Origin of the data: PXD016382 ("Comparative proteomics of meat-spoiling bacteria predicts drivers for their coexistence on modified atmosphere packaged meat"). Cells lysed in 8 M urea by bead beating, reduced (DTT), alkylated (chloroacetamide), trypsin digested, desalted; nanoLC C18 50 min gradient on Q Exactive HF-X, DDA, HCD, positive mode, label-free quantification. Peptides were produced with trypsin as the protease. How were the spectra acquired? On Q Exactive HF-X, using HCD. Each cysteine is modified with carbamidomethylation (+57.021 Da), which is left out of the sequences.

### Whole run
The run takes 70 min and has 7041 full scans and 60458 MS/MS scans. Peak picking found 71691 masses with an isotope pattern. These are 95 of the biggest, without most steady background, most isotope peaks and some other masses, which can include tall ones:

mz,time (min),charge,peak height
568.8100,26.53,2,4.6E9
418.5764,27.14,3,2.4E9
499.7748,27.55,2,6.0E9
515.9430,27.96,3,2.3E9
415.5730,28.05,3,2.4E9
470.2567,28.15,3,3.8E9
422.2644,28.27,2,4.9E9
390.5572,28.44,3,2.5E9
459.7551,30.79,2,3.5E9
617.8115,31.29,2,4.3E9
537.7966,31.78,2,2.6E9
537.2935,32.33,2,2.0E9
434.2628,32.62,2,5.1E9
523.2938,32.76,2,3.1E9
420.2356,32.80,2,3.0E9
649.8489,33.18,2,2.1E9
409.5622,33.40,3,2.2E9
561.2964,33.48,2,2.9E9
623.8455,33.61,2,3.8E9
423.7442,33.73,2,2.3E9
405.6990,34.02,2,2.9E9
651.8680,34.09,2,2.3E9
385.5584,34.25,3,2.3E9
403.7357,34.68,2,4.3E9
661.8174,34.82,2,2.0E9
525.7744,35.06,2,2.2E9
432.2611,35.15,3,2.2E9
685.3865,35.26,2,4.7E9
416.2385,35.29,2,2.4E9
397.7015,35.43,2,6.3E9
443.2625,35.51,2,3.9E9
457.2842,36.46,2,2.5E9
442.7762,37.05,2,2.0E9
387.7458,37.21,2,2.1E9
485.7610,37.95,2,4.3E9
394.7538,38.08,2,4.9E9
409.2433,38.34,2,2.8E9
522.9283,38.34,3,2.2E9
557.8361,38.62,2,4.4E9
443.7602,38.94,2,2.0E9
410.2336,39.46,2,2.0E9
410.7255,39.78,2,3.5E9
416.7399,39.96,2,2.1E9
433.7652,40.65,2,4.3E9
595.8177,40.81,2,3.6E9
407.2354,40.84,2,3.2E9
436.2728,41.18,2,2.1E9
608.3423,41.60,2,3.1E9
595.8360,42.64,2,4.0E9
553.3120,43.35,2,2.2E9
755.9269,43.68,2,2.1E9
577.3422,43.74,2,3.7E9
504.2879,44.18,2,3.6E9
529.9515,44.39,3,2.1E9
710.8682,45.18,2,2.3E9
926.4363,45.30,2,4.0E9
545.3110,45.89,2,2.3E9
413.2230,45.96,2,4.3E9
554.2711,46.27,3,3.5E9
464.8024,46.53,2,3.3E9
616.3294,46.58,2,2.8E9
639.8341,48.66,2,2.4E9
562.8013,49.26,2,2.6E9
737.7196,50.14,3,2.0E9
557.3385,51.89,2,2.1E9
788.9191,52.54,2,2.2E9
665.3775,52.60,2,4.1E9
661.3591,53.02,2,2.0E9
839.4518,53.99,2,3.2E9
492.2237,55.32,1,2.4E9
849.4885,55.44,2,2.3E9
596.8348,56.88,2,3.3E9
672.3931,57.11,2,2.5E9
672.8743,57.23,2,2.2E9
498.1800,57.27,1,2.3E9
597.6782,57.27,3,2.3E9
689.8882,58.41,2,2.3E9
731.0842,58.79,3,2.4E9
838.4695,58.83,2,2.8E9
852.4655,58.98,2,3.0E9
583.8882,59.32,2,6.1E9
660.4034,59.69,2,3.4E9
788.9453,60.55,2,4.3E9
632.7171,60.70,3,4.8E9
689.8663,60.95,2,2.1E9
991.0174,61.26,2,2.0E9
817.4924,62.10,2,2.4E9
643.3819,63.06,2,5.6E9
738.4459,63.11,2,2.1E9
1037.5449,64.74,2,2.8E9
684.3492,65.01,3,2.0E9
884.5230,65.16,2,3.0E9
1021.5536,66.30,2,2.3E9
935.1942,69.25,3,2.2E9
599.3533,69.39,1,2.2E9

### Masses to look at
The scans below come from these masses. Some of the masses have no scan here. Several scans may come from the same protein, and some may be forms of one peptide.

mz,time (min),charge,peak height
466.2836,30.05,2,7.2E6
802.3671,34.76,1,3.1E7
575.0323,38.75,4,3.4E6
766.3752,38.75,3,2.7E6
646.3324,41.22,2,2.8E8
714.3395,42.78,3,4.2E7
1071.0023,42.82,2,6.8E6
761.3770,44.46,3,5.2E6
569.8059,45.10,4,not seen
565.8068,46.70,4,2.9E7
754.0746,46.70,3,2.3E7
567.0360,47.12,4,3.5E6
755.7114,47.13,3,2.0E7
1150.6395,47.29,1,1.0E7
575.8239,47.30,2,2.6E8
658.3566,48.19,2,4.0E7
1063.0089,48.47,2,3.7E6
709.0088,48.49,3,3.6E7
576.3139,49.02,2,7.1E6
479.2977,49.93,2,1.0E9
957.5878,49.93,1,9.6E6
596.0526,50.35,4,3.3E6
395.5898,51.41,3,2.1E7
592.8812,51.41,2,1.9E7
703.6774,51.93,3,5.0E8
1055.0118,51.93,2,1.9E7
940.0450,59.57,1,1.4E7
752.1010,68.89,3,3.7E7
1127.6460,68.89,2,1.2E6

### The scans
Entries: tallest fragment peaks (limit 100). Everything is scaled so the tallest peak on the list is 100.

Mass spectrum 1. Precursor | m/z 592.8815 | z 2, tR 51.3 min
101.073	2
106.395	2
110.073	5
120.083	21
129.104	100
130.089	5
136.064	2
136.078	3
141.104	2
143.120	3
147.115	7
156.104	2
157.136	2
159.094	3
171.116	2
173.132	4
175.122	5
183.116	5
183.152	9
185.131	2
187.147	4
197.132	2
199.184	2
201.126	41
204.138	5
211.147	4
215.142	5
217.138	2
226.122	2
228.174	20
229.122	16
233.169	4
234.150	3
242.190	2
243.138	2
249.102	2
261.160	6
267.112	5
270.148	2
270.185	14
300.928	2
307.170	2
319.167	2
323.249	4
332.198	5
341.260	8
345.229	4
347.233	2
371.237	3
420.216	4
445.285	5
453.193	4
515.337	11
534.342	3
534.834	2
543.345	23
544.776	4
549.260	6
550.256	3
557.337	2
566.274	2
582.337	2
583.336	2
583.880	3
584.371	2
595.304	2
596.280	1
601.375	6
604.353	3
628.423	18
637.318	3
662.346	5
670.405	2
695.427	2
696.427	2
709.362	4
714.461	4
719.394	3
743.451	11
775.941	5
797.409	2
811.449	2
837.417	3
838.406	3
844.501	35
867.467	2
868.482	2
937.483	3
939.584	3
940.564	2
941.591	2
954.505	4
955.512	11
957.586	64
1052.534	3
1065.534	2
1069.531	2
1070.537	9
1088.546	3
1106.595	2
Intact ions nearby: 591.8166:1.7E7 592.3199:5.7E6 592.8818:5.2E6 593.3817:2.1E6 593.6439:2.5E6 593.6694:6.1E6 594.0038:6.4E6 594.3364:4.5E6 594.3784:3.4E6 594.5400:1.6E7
Top hit: VKLTDLGLGLR
Confidence: 0.99
Also possible: -
Protein: DNA-directed RNA polymerase subunit alpha (rpoA, A0A1D2KUK9)
Assigned peaks:
175.122 → y1
211.147 → b2-NH3
228.174 → b2
323.249 → b3-H2O
341.260 → b3
345.229 → y3
515.337 → y5
534.342 → y10-H2O^2
534.834 → y10-NH3^2
543.345 → y10^2
557.337 → b5
583.880 → prec-H2O^2
584.371 → prec-NH3^2
628.423 → y6
743.451 → y7
844.501 → y8
939.584 → y9-H2O
940.564 → y9-NH3
957.586 → y9
Likely co-fragmented peptide: DILTEHEVQLGVIANK (3+), giving y1 147.115, b2 229.122, y2 261.160, y3 332.198, y4 445.285, y6 601.375, b6 709.362, y7 714.461, b7 838.406, y9 941.591, b9 1065.534

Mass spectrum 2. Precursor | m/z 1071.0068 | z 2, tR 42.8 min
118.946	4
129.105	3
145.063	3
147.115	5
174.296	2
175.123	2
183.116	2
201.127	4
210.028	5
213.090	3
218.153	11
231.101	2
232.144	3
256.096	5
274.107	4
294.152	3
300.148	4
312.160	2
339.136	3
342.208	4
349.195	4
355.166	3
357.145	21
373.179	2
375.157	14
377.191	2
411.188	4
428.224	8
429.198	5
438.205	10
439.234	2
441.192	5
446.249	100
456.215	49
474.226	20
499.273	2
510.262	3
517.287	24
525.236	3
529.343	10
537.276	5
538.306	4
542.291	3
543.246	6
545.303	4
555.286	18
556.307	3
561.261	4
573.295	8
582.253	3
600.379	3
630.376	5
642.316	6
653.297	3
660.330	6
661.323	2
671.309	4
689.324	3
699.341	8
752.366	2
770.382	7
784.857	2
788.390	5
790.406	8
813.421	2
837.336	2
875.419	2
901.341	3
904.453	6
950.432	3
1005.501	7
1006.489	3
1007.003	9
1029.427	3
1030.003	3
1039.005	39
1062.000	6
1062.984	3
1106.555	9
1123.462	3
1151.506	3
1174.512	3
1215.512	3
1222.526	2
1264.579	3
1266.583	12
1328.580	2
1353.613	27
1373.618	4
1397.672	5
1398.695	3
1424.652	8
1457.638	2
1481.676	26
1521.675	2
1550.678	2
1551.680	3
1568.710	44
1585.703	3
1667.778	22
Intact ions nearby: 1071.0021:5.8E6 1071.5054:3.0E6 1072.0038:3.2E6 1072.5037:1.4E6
Top hit: AGINTVQELADKSEEDM(+15.99)M(+15.99)K
Confidence: 0.90
Also possible: -
Protein: DNA-directed RNA polymerase subunit alpha (rpoA, A0A1D2KUK9)
Assigned peaks:
129.105 → y1-H2O
147.115 → y1
294.152 → y2
377.191 → y3-CH4SO
439.234 → b5-H2O
441.192 → y3
538.306 → b6-H2O
556.307 → b6
813.421 → b8
837.336 → y7-CH4SO
901.341 → y7
950.432 → y16^2
1029.427 → y8
1039.005 → prec-CH4SO^2
1062.000 → prec-H2O^2
1151.506 → y10-CH4SO
1215.512 → y10
1328.580 → y11
1457.638 → y12
1585.703 → y13

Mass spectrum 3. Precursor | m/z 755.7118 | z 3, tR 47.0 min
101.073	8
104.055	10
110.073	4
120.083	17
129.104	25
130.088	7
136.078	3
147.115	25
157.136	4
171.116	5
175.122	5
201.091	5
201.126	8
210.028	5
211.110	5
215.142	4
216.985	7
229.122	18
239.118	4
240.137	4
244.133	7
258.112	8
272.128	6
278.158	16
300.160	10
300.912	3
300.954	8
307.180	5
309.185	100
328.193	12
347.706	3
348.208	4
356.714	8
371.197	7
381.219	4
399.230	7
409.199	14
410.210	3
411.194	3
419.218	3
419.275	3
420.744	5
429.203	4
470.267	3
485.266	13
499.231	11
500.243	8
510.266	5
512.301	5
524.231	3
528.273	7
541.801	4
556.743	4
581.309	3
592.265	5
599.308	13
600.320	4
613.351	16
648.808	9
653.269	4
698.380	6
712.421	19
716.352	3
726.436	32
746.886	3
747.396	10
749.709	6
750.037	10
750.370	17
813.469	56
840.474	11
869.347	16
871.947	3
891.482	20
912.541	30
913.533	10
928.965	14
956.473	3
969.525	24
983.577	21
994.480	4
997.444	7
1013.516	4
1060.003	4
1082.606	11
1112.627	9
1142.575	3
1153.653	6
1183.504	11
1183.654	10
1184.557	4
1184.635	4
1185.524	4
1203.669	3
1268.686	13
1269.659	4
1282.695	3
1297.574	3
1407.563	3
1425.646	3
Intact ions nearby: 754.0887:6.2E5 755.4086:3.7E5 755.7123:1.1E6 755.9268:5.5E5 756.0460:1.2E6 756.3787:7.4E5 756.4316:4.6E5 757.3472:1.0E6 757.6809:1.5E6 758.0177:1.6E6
Top hit: RAGINTVQELADKSEEDMMK
Confidence: 0.99
Also possible: -
Protein: DNA-directed RNA polymerase subunit alpha (rpoA, A0A1D2KUK9)
Assigned peaks:
101.073 → imm. Q
104.055 → imm. M
129.104 → y1-H2O
130.088 → y1-NH3
147.115 → y1
278.158 → y2
300.160 → int. LAD
307.180 → b6^2
347.706 → b7-H2O^2
356.714 → b7^2
371.197 → int. QEL
409.199 → y3
420.744 → b8^2
429.203 → int. ELAD
470.267 → int. VQEL
485.266 → b9^2
499.231 → y8^2
512.301 → b5
524.231 → y4
541.801 → b10^2
556.743 → y9^2
592.265 → y10^2
613.351 → b6
648.808 → y11^2
653.269 → y5
712.421 → b7
749.709 → prec-H2O^3
750.037 → prec-NH3^3
750.370 → prec-NH3^3 iso1
840.474 → b8
869.347 → y7
928.965 → b17^2
969.525 → b9
994.480 → b18^2
997.444 → y8
1060.003 → b19^2
1082.606 → b10
1153.653 → b11
1183.504 → y10
1268.686 → b12
1425.646 → y12
Likely co-fragmented peptide: EVVAEAVSPAAAAAVR (2+), giving y1 175.122, b2 229.122, b3 328.193, b4 399.230, b5 528.273, b6 599.308, b7 698.380, y8 726.436, y9 813.469, y10 912.541, y11 983.577, y12 1112.627, y13 1183.654

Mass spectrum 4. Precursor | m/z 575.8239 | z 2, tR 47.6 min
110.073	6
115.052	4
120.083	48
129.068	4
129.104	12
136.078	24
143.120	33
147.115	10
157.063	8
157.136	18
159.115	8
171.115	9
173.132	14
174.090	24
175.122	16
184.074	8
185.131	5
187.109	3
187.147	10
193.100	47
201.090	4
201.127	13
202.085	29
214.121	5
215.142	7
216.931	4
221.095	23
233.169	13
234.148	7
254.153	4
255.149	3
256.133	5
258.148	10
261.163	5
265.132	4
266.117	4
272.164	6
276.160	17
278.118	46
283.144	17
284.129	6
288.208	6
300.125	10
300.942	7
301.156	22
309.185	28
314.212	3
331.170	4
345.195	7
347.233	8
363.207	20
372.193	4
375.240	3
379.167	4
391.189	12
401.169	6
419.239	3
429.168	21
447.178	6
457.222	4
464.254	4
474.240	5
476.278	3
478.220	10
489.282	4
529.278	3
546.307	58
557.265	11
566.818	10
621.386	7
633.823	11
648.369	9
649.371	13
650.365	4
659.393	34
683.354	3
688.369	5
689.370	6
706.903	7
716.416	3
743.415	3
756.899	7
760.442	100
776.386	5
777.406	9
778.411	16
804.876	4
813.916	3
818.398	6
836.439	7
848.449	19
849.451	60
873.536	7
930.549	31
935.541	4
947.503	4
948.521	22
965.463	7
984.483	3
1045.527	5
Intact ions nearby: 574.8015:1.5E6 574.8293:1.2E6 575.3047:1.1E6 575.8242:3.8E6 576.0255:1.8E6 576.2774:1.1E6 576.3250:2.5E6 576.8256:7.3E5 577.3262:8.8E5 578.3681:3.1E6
Top hit: GYGITLGNSLR
Confidence: 0.99
Also possible: -
Protein: DNA-directed RNA polymerase subunit alpha (rpoA, A0A1D2KUK9)
Assigned peaks:
136.078 → imm. Y
175.122 → y1
193.100 → a2
221.095 → b2
254.153 → int. GIT-H2O
272.164 → int. GIT
278.118 → b3
288.208 → y2
372.193 → int. LGNS
375.240 → y3
474.240 → b5-H2O
489.282 → y4
529.278 → y5-NH3
546.307 → y5
566.818 → prec-H2O^2
659.393 → y6
743.415 → y7-NH3
760.442 → y7
930.549 → y9

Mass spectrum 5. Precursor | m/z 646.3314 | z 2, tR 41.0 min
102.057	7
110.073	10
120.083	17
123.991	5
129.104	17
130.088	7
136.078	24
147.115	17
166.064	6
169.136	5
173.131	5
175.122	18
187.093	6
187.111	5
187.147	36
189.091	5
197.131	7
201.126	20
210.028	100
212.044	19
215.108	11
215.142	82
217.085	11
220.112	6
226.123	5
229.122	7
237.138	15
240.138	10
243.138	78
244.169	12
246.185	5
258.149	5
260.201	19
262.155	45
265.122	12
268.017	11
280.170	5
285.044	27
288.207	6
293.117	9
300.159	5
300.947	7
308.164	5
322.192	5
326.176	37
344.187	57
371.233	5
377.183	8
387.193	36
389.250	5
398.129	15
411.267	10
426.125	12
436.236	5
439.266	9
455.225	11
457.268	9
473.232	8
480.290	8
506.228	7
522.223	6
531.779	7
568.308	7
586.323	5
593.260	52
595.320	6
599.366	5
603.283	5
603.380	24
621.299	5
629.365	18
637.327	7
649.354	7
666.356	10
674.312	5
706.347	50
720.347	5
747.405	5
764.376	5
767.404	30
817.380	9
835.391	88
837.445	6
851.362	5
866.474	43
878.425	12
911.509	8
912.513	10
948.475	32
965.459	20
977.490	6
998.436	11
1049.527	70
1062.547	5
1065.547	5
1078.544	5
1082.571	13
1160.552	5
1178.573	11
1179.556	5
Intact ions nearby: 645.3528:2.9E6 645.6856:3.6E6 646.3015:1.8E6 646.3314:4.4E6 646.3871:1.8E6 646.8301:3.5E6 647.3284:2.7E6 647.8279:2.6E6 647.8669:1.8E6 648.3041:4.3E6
Top hit: IETIEISEDSR
Confidence: 0.99
Also possible: -
Protein: DNA-directed RNA polymerase subunit alpha (rpoA, A0A1D2KUK9)
Assigned peaks:
102.057 → imm. E
173.131 → int. IS-CO
175.122 → y1
189.091 → int. SE-CO
201.126 → int. IS
215.142 → a2
217.085 → int. SE
243.138 → b2
262.155 → y2
326.176 → b3-H2O
344.187 → b3
377.183 → y3
439.266 → b4-H2O
457.268 → b4
473.232 → int. ETIE
506.228 → y4
568.308 → b5-H2O
593.260 → y5
637.327 → prec-H2O^2
706.347 → y6
817.380 → y7-H2O
835.391 → y7
948.475 → y8
1049.527 → y9
1160.552 → y10-H2O
1178.573 → y10

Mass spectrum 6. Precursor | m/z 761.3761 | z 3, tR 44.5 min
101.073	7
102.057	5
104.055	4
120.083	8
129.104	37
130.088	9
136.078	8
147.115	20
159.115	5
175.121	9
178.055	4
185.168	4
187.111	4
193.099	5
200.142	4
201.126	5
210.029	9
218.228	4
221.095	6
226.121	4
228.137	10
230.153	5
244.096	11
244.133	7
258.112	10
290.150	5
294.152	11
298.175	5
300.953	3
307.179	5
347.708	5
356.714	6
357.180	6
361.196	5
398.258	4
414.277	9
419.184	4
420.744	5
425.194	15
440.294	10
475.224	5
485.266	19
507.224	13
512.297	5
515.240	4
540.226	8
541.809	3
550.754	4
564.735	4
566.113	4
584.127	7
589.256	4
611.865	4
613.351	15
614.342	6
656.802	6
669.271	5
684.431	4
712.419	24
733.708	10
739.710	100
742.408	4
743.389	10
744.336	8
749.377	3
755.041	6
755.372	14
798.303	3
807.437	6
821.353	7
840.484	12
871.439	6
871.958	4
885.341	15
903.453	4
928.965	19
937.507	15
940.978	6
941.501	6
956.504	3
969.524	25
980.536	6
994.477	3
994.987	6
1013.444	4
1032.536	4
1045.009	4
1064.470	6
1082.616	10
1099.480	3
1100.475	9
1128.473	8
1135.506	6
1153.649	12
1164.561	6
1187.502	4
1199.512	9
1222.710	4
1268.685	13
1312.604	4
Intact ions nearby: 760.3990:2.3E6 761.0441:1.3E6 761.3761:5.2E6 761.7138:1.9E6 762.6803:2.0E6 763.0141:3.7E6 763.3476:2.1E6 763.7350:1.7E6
Top hit: RAGINTVQELADKSEEDMM(+15.99)K picked at isotope +1
Confidence: 0.95
Also possible: -
Protein: DNA-directed RNA polymerase subunit alpha (rpoA, A0A1D2KUK9)
Assigned peaks:
101.073 → imm. Q
102.057 → imm. E
104.055 → imm. M
129.104 → y1-H2O
130.088 → y1-NH3
147.115 → y1
230.153 → y2-CH4SO
294.152 → y2
298.175 → b6-H2O^2
307.179 → b6^2
347.708 → b7-H2O^2
356.714 → b7^2
357.180 → int. VQE
361.196 → y3-CH4SO
398.258 → b4
420.744 → b8^2
425.194 → y3
475.224 → y8-CH4SO^2
485.266 → b9^2
507.224 → y8^2
512.297 → b5
540.226 → y4
541.809 → b10^2
564.735 → y9^2
613.351 → b6
656.802 → y11^2
669.271 → y5
712.419 → b7
739.710 → prec-CH4SO^3
742.408 → b14^2
755.041 → prec-H2O^3
755.372 → prec-NH3^3
840.484 → b8
885.341 → y7
928.965 → b17^2
969.524 → b9
994.477 → b18^2
994.987 → b18^2 iso1
1013.444 → y8
1064.470 → y9-CH4SO
1082.616 → b10
1128.473 → y9
1135.506 → y10-CH4SO
1153.649 → b11
1199.512 → y10
1268.685 → b12
1312.604 → y11

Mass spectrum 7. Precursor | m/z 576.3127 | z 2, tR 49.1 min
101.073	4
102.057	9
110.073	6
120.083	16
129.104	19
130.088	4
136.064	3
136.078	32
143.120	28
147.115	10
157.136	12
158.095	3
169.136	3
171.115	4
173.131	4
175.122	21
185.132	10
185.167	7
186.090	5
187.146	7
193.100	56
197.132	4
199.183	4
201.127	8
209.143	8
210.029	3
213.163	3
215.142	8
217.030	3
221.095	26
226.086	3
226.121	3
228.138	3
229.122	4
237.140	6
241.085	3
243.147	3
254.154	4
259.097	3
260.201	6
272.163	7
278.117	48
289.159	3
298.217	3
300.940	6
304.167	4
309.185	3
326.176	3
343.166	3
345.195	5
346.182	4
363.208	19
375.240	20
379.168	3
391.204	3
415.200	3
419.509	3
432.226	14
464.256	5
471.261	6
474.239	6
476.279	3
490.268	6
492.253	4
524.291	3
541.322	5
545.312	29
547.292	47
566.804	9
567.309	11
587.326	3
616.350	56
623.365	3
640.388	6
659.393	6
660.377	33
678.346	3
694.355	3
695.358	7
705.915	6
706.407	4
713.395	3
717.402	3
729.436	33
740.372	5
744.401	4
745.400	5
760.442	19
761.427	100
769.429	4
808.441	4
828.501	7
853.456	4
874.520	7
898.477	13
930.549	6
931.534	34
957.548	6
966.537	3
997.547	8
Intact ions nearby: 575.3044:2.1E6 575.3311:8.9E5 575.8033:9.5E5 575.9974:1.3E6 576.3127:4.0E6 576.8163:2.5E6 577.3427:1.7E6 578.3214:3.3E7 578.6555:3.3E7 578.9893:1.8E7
Relative to scan 4, this peptide measures about 0.98 Da heavier. The peaks in common include scan 4's b2, b3, y1 and y3. Shifted by that mass: scan 4's y4 to 490.268, y5 to 547.292, y6 to 660.377, y7 to 761.427, y9 to 931.534.
Top hit: GYGITLGN(+0.98)SLR
Confidence: 0.99
Also possible: -
Protein: DNA-directed RNA polymerase subunit alpha (rpoA, A0A1D2KUK9)
Assigned peaks:
136.078 → imm. Y
143.120 → int. GI-CO
158.095 → y1-NH3
171.115 → int. GI
173.131 → int. SL-CO
175.122 → y1
187.146 → int. IT-CO
193.100 → a2
197.132 → int. IT-H2O
201.127 → int. SL
215.142 → int. IT
221.095 → b2
254.154 → int. GIT-H2O
272.163 → int. GIT
278.117 → b3
363.208 → a4
375.240 → y3
391.204 → b4
464.256 → a5
474.239 → b5-H2O
490.268 → y4
492.253 → b5
547.292 → y5
567.309 → prec-H2O^2
587.326 → b6-H2O
660.377 → y6
744.401 → y7-NH3
761.427 → y7
874.520 → y8
931.534 → y9

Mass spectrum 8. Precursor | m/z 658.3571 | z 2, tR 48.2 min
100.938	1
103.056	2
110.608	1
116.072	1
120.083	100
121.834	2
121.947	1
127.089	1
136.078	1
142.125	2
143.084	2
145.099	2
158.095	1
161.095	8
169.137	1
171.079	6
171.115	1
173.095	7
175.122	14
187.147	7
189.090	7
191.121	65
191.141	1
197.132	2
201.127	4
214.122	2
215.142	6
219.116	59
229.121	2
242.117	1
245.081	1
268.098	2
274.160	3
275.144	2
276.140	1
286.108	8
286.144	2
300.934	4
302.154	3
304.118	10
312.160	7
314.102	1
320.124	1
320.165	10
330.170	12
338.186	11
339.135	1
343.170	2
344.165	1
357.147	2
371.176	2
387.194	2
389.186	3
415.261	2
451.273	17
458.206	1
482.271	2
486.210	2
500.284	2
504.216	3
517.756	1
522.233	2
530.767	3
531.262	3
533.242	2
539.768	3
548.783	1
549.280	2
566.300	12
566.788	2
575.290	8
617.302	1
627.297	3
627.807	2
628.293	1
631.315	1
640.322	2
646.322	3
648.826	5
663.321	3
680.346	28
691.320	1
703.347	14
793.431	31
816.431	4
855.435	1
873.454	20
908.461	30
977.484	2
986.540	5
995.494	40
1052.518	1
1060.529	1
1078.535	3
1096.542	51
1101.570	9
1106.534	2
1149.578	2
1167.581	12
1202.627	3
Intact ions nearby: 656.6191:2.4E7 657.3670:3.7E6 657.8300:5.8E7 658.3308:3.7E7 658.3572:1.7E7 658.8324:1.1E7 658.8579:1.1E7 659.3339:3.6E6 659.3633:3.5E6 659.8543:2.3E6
Top hit: LTDLGLGLRNED
Confidence: 0.90
Also possible: -
Protein: DNA-directed RNA polymerase subunit alpha (rpoA, A0A1D2KUK9)
Assigned peaks:
187.147 → a2
197.132 → b2-H2O
215.142 → b2
245.081 → y2-H2O
312.160 → b3-H2O
330.170 → b3
343.170 → y6-H2O^2
482.271 → b5-H2O
533.242 → y4
646.322 → y5
703.347 → y6
816.431 → y7
873.454 → y8
986.540 → y9
1101.570 → y10
1202.627 → y11
Likely co-fragmented peptide: FATSDLNDLYR (2+), giving y1 175.122, b2 219.116, b3 320.165, y2 338.186, y3 451.273, y4 566.300, y5 680.346, y6 793.431, y7 908.461, y8 995.494, y9 1096.542, y10 1167.581

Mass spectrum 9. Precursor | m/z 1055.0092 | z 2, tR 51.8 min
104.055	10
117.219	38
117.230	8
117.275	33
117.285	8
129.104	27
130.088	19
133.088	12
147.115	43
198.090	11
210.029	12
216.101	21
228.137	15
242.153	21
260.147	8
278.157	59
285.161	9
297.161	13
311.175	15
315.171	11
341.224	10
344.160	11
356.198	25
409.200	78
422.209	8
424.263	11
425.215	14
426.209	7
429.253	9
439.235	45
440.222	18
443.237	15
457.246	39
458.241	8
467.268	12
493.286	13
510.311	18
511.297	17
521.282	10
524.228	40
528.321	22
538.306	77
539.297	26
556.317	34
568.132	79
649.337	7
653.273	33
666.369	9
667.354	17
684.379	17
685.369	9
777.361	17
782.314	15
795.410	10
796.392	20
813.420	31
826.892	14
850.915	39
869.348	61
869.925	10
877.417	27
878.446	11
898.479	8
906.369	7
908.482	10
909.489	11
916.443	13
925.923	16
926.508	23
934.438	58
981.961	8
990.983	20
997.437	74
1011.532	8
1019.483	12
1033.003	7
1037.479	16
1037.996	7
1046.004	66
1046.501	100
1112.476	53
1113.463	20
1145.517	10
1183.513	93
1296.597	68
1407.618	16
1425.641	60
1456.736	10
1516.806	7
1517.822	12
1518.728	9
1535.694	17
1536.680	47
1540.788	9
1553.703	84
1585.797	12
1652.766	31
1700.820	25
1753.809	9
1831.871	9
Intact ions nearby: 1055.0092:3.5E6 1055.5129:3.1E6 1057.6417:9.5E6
Relative to scan 2, the neutral mass is about 32.00 Da lighter. Shared peaks include scan 2's b6, b8 and y1. Shifted by that mass: scan 2's y3 to 409.200, y7 to 869.348, y8 to 997.437, y10 to 1183.513, y11 to 1296.597.
Top hit: AGINTVQELADKSEEDMMK
Confidence: 0.99
Also possible: -
Protein: DNA-directed RNA polymerase subunit alpha (rpoA, A0A1D2KUK9)
Assigned peaks:
104.055 → imm. M
129.104 → y1-H2O
130.088 → y1-NH3
147.115 → y1
198.090 → int. NT-H2O
216.101 → int. NT
228.137 → int. IN
242.153 → b3
260.147 → y2-H2O
278.157 → y2
285.161 → int. GIN
297.161 → int. NTV-H2O
315.171 → int. NTV
356.198 → b4
409.200 → y3
429.253 → a5
439.235 → b5-H2O
440.222 → b5-NH3
457.246 → b5
524.228 → y4
528.321 → a6
538.306 → b6-H2O
556.317 → b6
653.273 → y5
666.369 → b7-H2O
667.354 → b7-NH3
684.379 → b7
777.361 → y13^2
782.314 → y6
795.410 → b8-H2O
796.392 → b8-NH3
813.420 → b8
826.892 → y14^2
850.915 → b16^2
869.348 → y7
877.417 → y15^2
909.489 → b9-NH3
916.443 → b17^2
925.923 → y16-NH3^2
926.508 → b9
934.438 → y16^2
981.961 → b18^2
990.983 → y17^2
997.437 → y8
1019.483 → y18^2
1046.004 → prec-H2O^2
1046.501 → prec-NH3^2
1112.476 → y9
1183.513 → y10
1296.597 → y11
1407.618 → y12-H2O
1425.641 → y12
1456.736 → b14
1535.694 → y13-H2O
1536.680 → y13-NH3
1553.703 → y13
1585.797 → b15
1652.766 → y14
1700.820 → b16
1753.809 → y15
1831.871 → b17

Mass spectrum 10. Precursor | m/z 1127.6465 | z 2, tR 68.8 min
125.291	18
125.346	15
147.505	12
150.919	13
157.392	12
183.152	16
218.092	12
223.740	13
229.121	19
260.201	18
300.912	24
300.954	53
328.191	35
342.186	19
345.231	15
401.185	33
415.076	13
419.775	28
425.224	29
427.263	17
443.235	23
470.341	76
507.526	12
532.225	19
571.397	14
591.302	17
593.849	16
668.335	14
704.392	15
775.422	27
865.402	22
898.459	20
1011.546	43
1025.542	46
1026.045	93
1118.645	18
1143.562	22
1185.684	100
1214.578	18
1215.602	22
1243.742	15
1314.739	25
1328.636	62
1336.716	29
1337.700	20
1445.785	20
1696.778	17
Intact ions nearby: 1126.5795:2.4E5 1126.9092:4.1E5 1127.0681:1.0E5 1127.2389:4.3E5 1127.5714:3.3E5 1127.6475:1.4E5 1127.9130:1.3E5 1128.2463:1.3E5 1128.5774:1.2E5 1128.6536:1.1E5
Top hit: REDMPIGVLPIDSIFTPILK
Confidence: 0.90
Also possible: -
Protein: DNA-directed RNA polymerase subunit alpha (rpoA, A0A1D2KUK9)
Assigned peaks:
260.201 → y2
401.185 → b3
470.341 → y4
532.225 → b4
898.459 → b8
1011.546 → b9
1118.645 → prec-H2O^2
1243.742 → y11
1336.716 → b12

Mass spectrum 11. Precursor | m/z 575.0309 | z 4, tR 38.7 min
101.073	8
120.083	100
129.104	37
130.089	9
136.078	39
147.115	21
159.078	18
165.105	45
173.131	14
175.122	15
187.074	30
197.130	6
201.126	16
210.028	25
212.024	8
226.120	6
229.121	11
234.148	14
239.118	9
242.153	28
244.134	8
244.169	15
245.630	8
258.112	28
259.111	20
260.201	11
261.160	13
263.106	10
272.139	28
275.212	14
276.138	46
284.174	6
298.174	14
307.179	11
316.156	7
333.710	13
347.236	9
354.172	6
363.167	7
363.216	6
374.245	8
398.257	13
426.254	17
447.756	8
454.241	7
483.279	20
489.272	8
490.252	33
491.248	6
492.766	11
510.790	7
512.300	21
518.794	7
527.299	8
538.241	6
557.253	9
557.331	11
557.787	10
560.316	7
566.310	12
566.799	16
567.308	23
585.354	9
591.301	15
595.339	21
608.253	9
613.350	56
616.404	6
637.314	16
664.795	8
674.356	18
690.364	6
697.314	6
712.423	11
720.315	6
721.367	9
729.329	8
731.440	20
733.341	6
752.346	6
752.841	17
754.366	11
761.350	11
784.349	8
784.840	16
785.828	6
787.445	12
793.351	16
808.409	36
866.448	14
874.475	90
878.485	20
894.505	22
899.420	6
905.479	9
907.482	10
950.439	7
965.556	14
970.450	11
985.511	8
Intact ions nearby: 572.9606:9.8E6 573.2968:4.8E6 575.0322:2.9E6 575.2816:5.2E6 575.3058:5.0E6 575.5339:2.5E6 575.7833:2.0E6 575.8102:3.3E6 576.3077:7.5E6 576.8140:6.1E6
Compared with scan 3, this peptide measures about 31.98 Da heavier. Recurring here: scan 3's b5, b6, b6^2, b7 and y1. Moved by the same mass, divided by the ion's charge: scan 3's y10^2 to 608.253, y11^2 to 664.795.
Top hit: RAGINTVQELADKSEEDM(+15.99)M(+15.99)K
Confidence: 0.90
Also possible: -
Protein: DNA-directed RNA polymerase subunit alpha (rpoA, A0A1D2KUK9)
Assigned peaks:
101.073 → imm. Q
129.104 → y1-H2O
130.089 → y1-NH3
147.115 → y1
298.174 → b6-H2O^2
307.179 → b6^2
398.257 → b4
512.300 → b5
585.354 → a6
595.339 → b6-H2O
608.253 → y10^2
613.350 → b6
664.795 → y11^2
712.423 → b7
720.315 → y12-H2O^2
729.329 → y12^2
761.350 → y13-CH4SO^2
784.349 → y13-H2O^2
784.840 → y13-NH3^2
793.351 → y13^2
950.439 → y16^2
Likely co-fragmented peptide: THNQGVFDAYTPAM(+15.99)R (3+), giving y1 175.122, b2 239.118, y4 490.252, b5 538.241, y5 591.301, b6 637.314, y6 754.366, b9 970.450

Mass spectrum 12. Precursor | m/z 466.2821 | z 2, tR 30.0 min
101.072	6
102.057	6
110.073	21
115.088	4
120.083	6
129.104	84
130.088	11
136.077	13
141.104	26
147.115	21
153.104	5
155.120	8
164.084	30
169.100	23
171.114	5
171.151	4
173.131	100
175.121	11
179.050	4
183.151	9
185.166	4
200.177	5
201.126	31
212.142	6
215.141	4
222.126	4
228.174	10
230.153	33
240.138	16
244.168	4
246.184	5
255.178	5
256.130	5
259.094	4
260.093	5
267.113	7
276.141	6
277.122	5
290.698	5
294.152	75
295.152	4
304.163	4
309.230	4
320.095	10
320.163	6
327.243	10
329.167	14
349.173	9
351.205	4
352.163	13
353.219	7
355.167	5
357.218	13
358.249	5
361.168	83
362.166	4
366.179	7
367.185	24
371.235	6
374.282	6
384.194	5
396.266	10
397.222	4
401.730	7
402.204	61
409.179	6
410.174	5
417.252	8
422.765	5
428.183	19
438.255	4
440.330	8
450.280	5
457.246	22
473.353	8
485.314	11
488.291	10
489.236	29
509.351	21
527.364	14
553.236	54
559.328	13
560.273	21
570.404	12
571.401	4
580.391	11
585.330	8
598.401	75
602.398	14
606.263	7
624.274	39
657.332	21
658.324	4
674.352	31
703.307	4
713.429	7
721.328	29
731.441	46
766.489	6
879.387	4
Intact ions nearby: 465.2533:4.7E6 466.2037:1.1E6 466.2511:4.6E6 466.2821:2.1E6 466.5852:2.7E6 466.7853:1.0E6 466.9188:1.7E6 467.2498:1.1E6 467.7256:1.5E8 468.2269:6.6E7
Top hit: SLEEVKVK
Confidence: 0.98
Also possible: -
Protein: DNA-directed RNA polymerase subunit alpha (rpoA, A0A1D2KUK9)
Assigned peaks:
102.057 → imm. E
129.104 → y1-H2O
130.088 → y1-NH3
147.115 → y1
173.131 → a2
201.126 → b2
228.174 → y2-H2O
246.184 → y2
357.218 → y6-H2O^2
374.282 → y3
422.765 → y7^2
473.353 → y4
602.398 → y5
713.429 → y6-H2O
731.441 → y6

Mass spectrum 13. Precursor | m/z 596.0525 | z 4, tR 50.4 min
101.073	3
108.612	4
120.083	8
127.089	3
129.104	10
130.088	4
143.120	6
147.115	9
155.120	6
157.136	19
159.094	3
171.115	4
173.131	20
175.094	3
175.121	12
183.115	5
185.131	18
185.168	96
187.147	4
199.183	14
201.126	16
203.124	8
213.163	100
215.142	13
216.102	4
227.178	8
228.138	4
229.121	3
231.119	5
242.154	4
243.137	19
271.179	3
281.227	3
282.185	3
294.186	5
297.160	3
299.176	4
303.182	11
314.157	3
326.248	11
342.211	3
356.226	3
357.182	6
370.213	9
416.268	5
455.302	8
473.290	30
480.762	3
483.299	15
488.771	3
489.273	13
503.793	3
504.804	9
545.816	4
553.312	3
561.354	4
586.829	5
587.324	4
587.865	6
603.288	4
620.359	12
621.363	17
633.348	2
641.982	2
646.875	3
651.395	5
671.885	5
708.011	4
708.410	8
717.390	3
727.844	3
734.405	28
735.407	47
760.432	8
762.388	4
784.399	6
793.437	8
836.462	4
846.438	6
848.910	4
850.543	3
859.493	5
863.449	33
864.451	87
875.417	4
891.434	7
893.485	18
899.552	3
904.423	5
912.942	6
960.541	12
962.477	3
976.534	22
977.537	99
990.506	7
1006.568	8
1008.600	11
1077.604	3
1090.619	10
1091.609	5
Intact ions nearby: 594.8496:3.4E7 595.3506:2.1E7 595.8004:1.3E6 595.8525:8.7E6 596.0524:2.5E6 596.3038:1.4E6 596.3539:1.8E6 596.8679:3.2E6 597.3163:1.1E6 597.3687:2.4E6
Top hit: AGINTVQELADKSEEDM(+15.99)MKVR picked at isotope +1
Confidence: 0.20
Also possible: AGINTVQELADKSEEDMM(+15.99)KVR picked at isotope +1 (prob. 0.20)
The site of the modification is ambiguous.
Protein: DNA-directed RNA polymerase subunit alpha (rpoA, A0A1D2KUK9), if the peptide is right
Assigned peaks, taking the likeliest candidate:
101.073 → a2
175.121 → y1
242.154 → b3
641.982 → y16^3
727.844 → y12^2
848.910 → y14^2
904.423 → y15-NH3^2
912.942 → y15^2
962.477 → y16^2

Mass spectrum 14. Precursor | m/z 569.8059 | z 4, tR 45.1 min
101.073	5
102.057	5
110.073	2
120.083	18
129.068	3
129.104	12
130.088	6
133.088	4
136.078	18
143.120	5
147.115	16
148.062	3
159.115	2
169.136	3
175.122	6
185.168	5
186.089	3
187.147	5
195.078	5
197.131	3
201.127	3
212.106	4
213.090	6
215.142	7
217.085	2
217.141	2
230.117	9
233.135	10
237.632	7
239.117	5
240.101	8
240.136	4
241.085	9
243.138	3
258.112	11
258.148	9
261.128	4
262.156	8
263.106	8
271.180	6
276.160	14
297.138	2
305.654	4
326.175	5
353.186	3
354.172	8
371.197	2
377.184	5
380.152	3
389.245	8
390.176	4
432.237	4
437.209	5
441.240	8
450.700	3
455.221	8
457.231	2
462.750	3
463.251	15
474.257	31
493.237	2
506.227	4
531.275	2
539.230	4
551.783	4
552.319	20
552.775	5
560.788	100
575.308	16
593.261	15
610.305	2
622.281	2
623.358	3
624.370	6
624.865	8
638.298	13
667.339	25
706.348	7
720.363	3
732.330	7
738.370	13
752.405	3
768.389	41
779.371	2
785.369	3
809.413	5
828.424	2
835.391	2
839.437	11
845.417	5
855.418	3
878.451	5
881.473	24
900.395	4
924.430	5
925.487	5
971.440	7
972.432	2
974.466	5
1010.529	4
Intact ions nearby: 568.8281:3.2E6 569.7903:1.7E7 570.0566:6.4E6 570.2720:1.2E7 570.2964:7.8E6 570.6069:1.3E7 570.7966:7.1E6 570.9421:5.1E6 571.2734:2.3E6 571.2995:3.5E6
Relative to scan 5, this peptide measures about 984.55 Da heavier. Shared peaks include that scan's y1, y2, y3, y4, y5, y6 and y7.
Top hit: M(+15.99)IEIEKPKIETIEISEDSR
Confidence: 0.90
Also possible: -
Protein: DNA-directed RNA polymerase subunit alpha (rpoA, A0A1D2KUK9)
Assigned peaks:
102.057 → imm. E
175.122 → y1
197.131 → b2-CH4SO
233.135 → a2
261.128 → b2
262.156 → y2
297.138 → y5^2
326.175 → b3-CH4SO
377.184 → y3
390.176 → b3
506.227 → y4
593.261 → y5
706.348 → y6
835.391 → y7
839.437 → b7-H2O
Likely co-fragmented peptide: QELTDYLEK (2+), giving y1 147.115, b2 258.112, y2 276.160, b3 371.197, y3 389.245, y5 667.339, y6 768.389, y7 881.473

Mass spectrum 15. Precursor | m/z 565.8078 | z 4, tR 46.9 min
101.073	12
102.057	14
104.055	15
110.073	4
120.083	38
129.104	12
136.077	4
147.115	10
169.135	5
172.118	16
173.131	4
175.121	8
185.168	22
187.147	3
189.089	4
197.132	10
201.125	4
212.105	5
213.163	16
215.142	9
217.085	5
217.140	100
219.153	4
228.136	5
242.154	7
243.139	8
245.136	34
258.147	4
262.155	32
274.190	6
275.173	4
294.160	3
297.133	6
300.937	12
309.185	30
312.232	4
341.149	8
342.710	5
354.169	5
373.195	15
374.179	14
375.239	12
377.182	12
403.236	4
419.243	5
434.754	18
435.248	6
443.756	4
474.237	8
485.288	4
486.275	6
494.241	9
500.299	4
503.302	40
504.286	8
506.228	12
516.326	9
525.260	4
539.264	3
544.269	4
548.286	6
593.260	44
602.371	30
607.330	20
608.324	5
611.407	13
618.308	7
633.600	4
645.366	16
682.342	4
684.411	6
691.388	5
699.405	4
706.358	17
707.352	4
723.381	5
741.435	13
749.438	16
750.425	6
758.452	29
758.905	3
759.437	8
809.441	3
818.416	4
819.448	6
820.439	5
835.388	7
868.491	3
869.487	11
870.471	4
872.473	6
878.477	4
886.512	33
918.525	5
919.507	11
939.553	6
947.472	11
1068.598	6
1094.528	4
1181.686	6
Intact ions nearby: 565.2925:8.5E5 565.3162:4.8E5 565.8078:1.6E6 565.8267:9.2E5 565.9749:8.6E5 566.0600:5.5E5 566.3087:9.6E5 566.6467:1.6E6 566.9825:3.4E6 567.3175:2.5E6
Against scan 14, this peptide measures about 15.99 Da lighter. The peaks in common include scan 14's y1, y2, y3, y4, y5, y5^2 and y7. Moved by the same mass: that scan's b2 to 245.136, b3 to 374.179.
Top hit: MIEIEKPKIETIEISEDSR
Confidence: 0.99
Also possible: -
Protein: DNA-directed RNA polymerase subunit alpha (rpoA, A0A1D2KUK9)
Assigned peaks:
102.057 → imm. E
104.055 → imm. M
175.121 → y1
217.140 → a2
245.136 → b2
262.155 → y2
297.133 → y5^2
374.179 → b3
377.182 → y3
506.228 → y4
525.260 → y9^2
593.260 → y5
758.905 → y13^2
835.388 → y7
869.487 → b15-NH3^2
878.477 → y15-H2O^2
Likely co-fragmented peptide: LNHELPNEFVQLSR (3+), giving b2 228.136, y3 375.239, b4 494.241, y4 503.302, y5 602.371, b5 607.330, y6 749.438, b8 947.472

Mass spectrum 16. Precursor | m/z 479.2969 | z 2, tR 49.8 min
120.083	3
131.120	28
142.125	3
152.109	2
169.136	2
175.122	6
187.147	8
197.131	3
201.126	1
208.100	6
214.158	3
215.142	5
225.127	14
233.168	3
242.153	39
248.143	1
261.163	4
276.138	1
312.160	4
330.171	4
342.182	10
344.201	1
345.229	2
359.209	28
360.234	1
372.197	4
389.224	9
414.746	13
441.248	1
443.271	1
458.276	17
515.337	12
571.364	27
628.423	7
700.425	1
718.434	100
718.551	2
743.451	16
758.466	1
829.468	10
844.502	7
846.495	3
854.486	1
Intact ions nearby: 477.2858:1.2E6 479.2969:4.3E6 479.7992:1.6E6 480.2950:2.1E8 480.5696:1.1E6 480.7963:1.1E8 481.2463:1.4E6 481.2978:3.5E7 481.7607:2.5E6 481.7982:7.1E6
Against scan 1, this peptide measures about 227.17 Da lighter. The peaks in common include that scan's y1, y3, y5, y6, y7 and y8. Moved by the same mass: scan 1's b5 to 330.171 (b3 here).
Top hit: LTDLGLGLR
Confidence: 0.99
Also possible: -
Protein: DNA-directed RNA polymerase subunit alpha (rpoA, A0A1D2KUK9)
Assigned peaks:
175.122 → y1
187.147 → a2
197.131 → b2-H2O
215.142 → b2
312.160 → b3-H2O
330.171 → b3
345.229 → y3
515.337 → y5
628.423 → y6
743.451 → y7
844.502 → y8
Likely co-fragmented peptide: LQFLVPSR (2+), giving b2 242.153, y3 359.209, b3 389.224, y4 458.276, y5 571.364, y6 718.434, y7 846.495

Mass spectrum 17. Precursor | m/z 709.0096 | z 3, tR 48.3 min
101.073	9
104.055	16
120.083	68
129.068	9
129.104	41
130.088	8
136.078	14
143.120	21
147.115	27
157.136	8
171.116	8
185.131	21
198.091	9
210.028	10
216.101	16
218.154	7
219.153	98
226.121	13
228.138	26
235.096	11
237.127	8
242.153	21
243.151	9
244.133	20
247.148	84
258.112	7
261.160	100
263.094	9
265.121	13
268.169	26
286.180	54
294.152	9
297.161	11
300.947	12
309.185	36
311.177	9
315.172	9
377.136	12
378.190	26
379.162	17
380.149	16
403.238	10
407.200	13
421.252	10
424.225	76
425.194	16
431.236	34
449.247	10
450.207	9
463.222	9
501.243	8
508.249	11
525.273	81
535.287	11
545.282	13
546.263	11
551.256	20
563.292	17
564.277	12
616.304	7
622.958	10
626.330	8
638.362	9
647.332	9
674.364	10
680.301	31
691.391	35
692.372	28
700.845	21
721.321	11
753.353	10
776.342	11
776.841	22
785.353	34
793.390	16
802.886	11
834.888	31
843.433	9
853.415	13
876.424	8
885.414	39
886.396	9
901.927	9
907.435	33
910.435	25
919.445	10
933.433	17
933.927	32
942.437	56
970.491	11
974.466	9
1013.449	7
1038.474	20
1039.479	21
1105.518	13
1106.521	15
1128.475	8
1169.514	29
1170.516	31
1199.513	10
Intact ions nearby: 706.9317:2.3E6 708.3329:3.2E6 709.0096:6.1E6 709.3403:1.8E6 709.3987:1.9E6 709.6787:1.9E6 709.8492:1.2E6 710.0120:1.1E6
Compared with scan 2, this peptide measures about 15.99 Da lighter. Shared peaks include that scan's y1 and y2. Moved by the same mass, divided by the ion's charge: scan 2's y3 to 425.194, y8 to 1013.449, y10 to 1199.513, y16^2 to 942.437.
Top hit: AGINTVQELADKSEEDMM(+15.99)K
Confidence: 0.95
Also possible: AGINTVQELADKSEEDM(+15.99)MK (prob. 0.05)
The site of the modification is ambiguous.
Protein: DNA-directed RNA polymerase subunit alpha (rpoA, A0A1D2KUK9)
Assigned peaks, taking the likeliest candidate:
101.073 → a2
104.055 → imm. M
129.068 → b2
129.104 → y1-H2O
130.088 → y1-NH3
147.115 → y1
242.153 → b3
294.152 → y2
425.194 → y3
721.321 → y12^2
753.353 → y13-CH4SO^2
776.342 → y13-H2O^2
776.841 → y13-NH3^2
785.353 → y13^2
793.390 → b15^2
802.886 → y14-CH4SO^2
834.888 → y14^2
853.415 → y15-CH4SO^2
885.414 → y15^2
907.435 → b17-H2O^2
910.435 → y16-CH4SO^2
933.433 → y16-H2O^2
933.927 → y16-NH3^2
942.437 → y16^2
1013.449 → y8
1128.475 → y9
1199.513 → y10

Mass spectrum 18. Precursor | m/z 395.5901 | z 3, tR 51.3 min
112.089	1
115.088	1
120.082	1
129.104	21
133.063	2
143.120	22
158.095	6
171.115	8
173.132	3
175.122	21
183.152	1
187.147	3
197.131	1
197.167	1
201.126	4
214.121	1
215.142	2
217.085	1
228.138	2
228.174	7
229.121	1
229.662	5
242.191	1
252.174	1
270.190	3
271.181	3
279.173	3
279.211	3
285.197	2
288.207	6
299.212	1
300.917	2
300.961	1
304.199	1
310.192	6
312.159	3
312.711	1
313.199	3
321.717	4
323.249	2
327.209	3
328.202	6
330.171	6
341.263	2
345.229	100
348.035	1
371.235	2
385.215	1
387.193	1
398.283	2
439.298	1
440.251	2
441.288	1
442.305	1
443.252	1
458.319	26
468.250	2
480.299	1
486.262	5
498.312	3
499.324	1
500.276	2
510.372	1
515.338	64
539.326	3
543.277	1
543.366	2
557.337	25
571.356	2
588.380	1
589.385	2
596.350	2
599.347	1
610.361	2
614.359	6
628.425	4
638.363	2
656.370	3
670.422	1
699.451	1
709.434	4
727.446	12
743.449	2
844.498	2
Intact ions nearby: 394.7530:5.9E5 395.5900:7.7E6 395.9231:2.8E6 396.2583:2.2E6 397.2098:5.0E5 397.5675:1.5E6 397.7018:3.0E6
The same neutral mass as scan 1, in a different charge state and at about the same time. The peaks in common include scan 1's b3, b5, y1, y3, y5, y6, y7 and y8.
Top hit: VKLTDLGLGLR
Confidence: 0.98
Also possible: -
Protein: DNA-directed RNA polymerase subunit alpha (rpoA, A0A1D2KUK9)
Assigned peaks:
112.089 → imm. R-NH3
143.120 → int. LG-CO
158.095 → y1-NH3
171.115 → int. LG
175.122 → y1
187.147 → int. LT-CO
197.131 → int. LT-H2O
201.126 → int. DL-CO
215.142 → int. LT
217.085 → int. TD
228.138 → int. GLG
228.174 → b2
229.121 → int. DL
229.662 → y4^2
242.191 → int. KL
271.181 → y2-NH3
279.173 → b5^2
288.207 → y2
312.159 → int. LTD-H2O
323.249 → b3-H2O
328.202 → y3-NH3
330.171 → int. LTD
341.263 → b3
345.229 → y3
387.193 → int. TDLG
441.288 → y4-NH3
442.305 → b4
458.319 → y4
498.312 → y5-NH3
515.338 → y5
539.326 → b5-H2O
557.337 → b5
628.425 → y6
670.422 → b6
699.451 → a7
709.434 → b7-H2O
727.446 → b7
743.449 → y7
844.498 → y8

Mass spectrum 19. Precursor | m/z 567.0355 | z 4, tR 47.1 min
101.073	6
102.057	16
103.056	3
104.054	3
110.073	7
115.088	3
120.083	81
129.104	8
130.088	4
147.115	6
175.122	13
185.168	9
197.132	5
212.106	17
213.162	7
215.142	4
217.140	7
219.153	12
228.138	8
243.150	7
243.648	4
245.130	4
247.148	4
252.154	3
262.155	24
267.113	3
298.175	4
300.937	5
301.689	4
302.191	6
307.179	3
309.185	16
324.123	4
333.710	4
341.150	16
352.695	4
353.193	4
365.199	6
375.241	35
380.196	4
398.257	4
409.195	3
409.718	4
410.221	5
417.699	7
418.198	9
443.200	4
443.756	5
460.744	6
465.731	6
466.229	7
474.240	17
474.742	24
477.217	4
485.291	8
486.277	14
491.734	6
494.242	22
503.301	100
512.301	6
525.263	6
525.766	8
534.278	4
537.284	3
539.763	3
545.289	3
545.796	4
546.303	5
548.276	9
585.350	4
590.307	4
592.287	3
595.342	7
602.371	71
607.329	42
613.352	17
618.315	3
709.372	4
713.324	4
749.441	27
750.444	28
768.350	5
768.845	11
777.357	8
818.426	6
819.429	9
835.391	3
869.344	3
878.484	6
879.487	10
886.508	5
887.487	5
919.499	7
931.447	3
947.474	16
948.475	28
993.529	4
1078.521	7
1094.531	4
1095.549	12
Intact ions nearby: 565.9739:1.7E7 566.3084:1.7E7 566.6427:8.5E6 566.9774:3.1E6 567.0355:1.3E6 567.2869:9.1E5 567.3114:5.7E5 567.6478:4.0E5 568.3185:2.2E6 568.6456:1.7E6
Same neutral mass as scan 3, at another charge and at about the same time. The peaks in common include that scan's b5, b6, b6^2, y1, y3 and y7.
Top hit: RAGINTVQELADKSEEDMMK
Confidence: 0.90
Also possible: -
Protein: DNA-directed RNA polymerase subunit alpha (rpoA, A0A1D2KUK9)
Assigned peaks:
101.073 → imm. Q
102.057 → imm. E
104.054 → imm. M
129.104 → y1-H2O
130.088 → y1-NH3
147.115 → y1
298.175 → b6-H2O^2
307.179 → b6^2
398.257 → b4
409.195 → y3
512.301 → b5
595.342 → b6-H2O
613.352 → b6
713.324 → y12^2
768.350 → y13-H2O^2
768.845 → y13-NH3^2
777.357 → y13^2
869.344 → y7
Likely co-fragmented peptide: LNHELPNEFVQLSR (3+), giving y1 175.122, b2 228.138, y2 262.155, b3 365.199, y3 375.241, b4 494.242, y4 503.301, y5 602.371, b5 607.329, y6 749.441, b7 818.426, y7 878.484, b8 947.474

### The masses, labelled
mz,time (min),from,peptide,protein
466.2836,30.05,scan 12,SLEEVKVK,rpoA
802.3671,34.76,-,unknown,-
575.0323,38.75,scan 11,RAGINTVQELADKSEEDM(+15.99)M(+15.99)K,rpoA
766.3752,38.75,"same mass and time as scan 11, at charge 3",RAGINTVQELADKSEEDM(+15.99)M(+15.99)K,rpoA
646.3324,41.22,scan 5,IETIEISEDSR,rpoA
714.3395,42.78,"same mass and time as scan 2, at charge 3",AGINTVQELADKSEEDM(+15.99)M(+15.99)K,rpoA
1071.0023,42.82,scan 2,AGINTVQELADKSEEDM(+15.99)M(+15.99)K,rpoA
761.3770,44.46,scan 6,RAGINTVQELADKSEEDMM(+15.99)K picked at isotope +1,rpoA
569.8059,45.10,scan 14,M(+15.99)IEIEKPKIETIEISEDSR,rpoA
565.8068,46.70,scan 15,MIEIEKPKIETIEISEDSR,rpoA
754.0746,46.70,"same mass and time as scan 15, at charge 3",MIEIEKPKIETIEISEDSR,rpoA
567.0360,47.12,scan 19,RAGINTVQELADKSEEDMMK,rpoA
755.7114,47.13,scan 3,RAGINTVQELADKSEEDMMK,rpoA
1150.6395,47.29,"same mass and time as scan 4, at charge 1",GYGITLGNSLR,rpoA
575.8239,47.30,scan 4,GYGITLGNSLR,rpoA
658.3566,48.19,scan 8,LTDLGLGLRNED,rpoA
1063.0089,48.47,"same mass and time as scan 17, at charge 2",AGINTVQELADKSEEDMM(+15.99)K (site uncertain),rpoA
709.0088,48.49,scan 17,AGINTVQELADKSEEDMM(+15.99)K (site uncertain),rpoA
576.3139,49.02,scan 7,GYGITLGN(+0.98)SLR,rpoA
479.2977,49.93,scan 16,LTDLGLGLR,rpoA
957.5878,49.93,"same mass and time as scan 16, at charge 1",LTDLGLGLR,rpoA
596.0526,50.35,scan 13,AGINTVQELADKSEEDM(+15.99)MKVR picked at isotope +1 (only a guess),"rpoA, if the peptide is right"
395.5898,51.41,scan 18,VKLTDLGLGLR,rpoA
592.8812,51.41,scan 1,VKLTDLGLGLR,rpoA
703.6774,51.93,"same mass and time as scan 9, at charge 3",AGINTVQELADKSEEDMMK,rpoA
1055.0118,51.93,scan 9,AGINTVQELADKSEEDMMK,rpoA
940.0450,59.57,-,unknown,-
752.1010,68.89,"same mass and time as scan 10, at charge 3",REDMPIGVLPIDSIFTPILK,rpoA
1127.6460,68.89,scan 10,REDMPIGVLPIDSIFTPILK,rpoA

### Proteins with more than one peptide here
- Scans 1, 2, 3, 4, 5, 6, 7, 8, 9, 10, 11, 12, 14, 15, 16, 17, 18 and 19: 10 peptides of DNA-directed RNA polymerase subunit alpha (rpoA, A0A1D2KUK9). These scans cover residues 1-19, 31-41, 156-175, 268-287 and 295-314 of its 314 residues. Scan 13 may belong here too.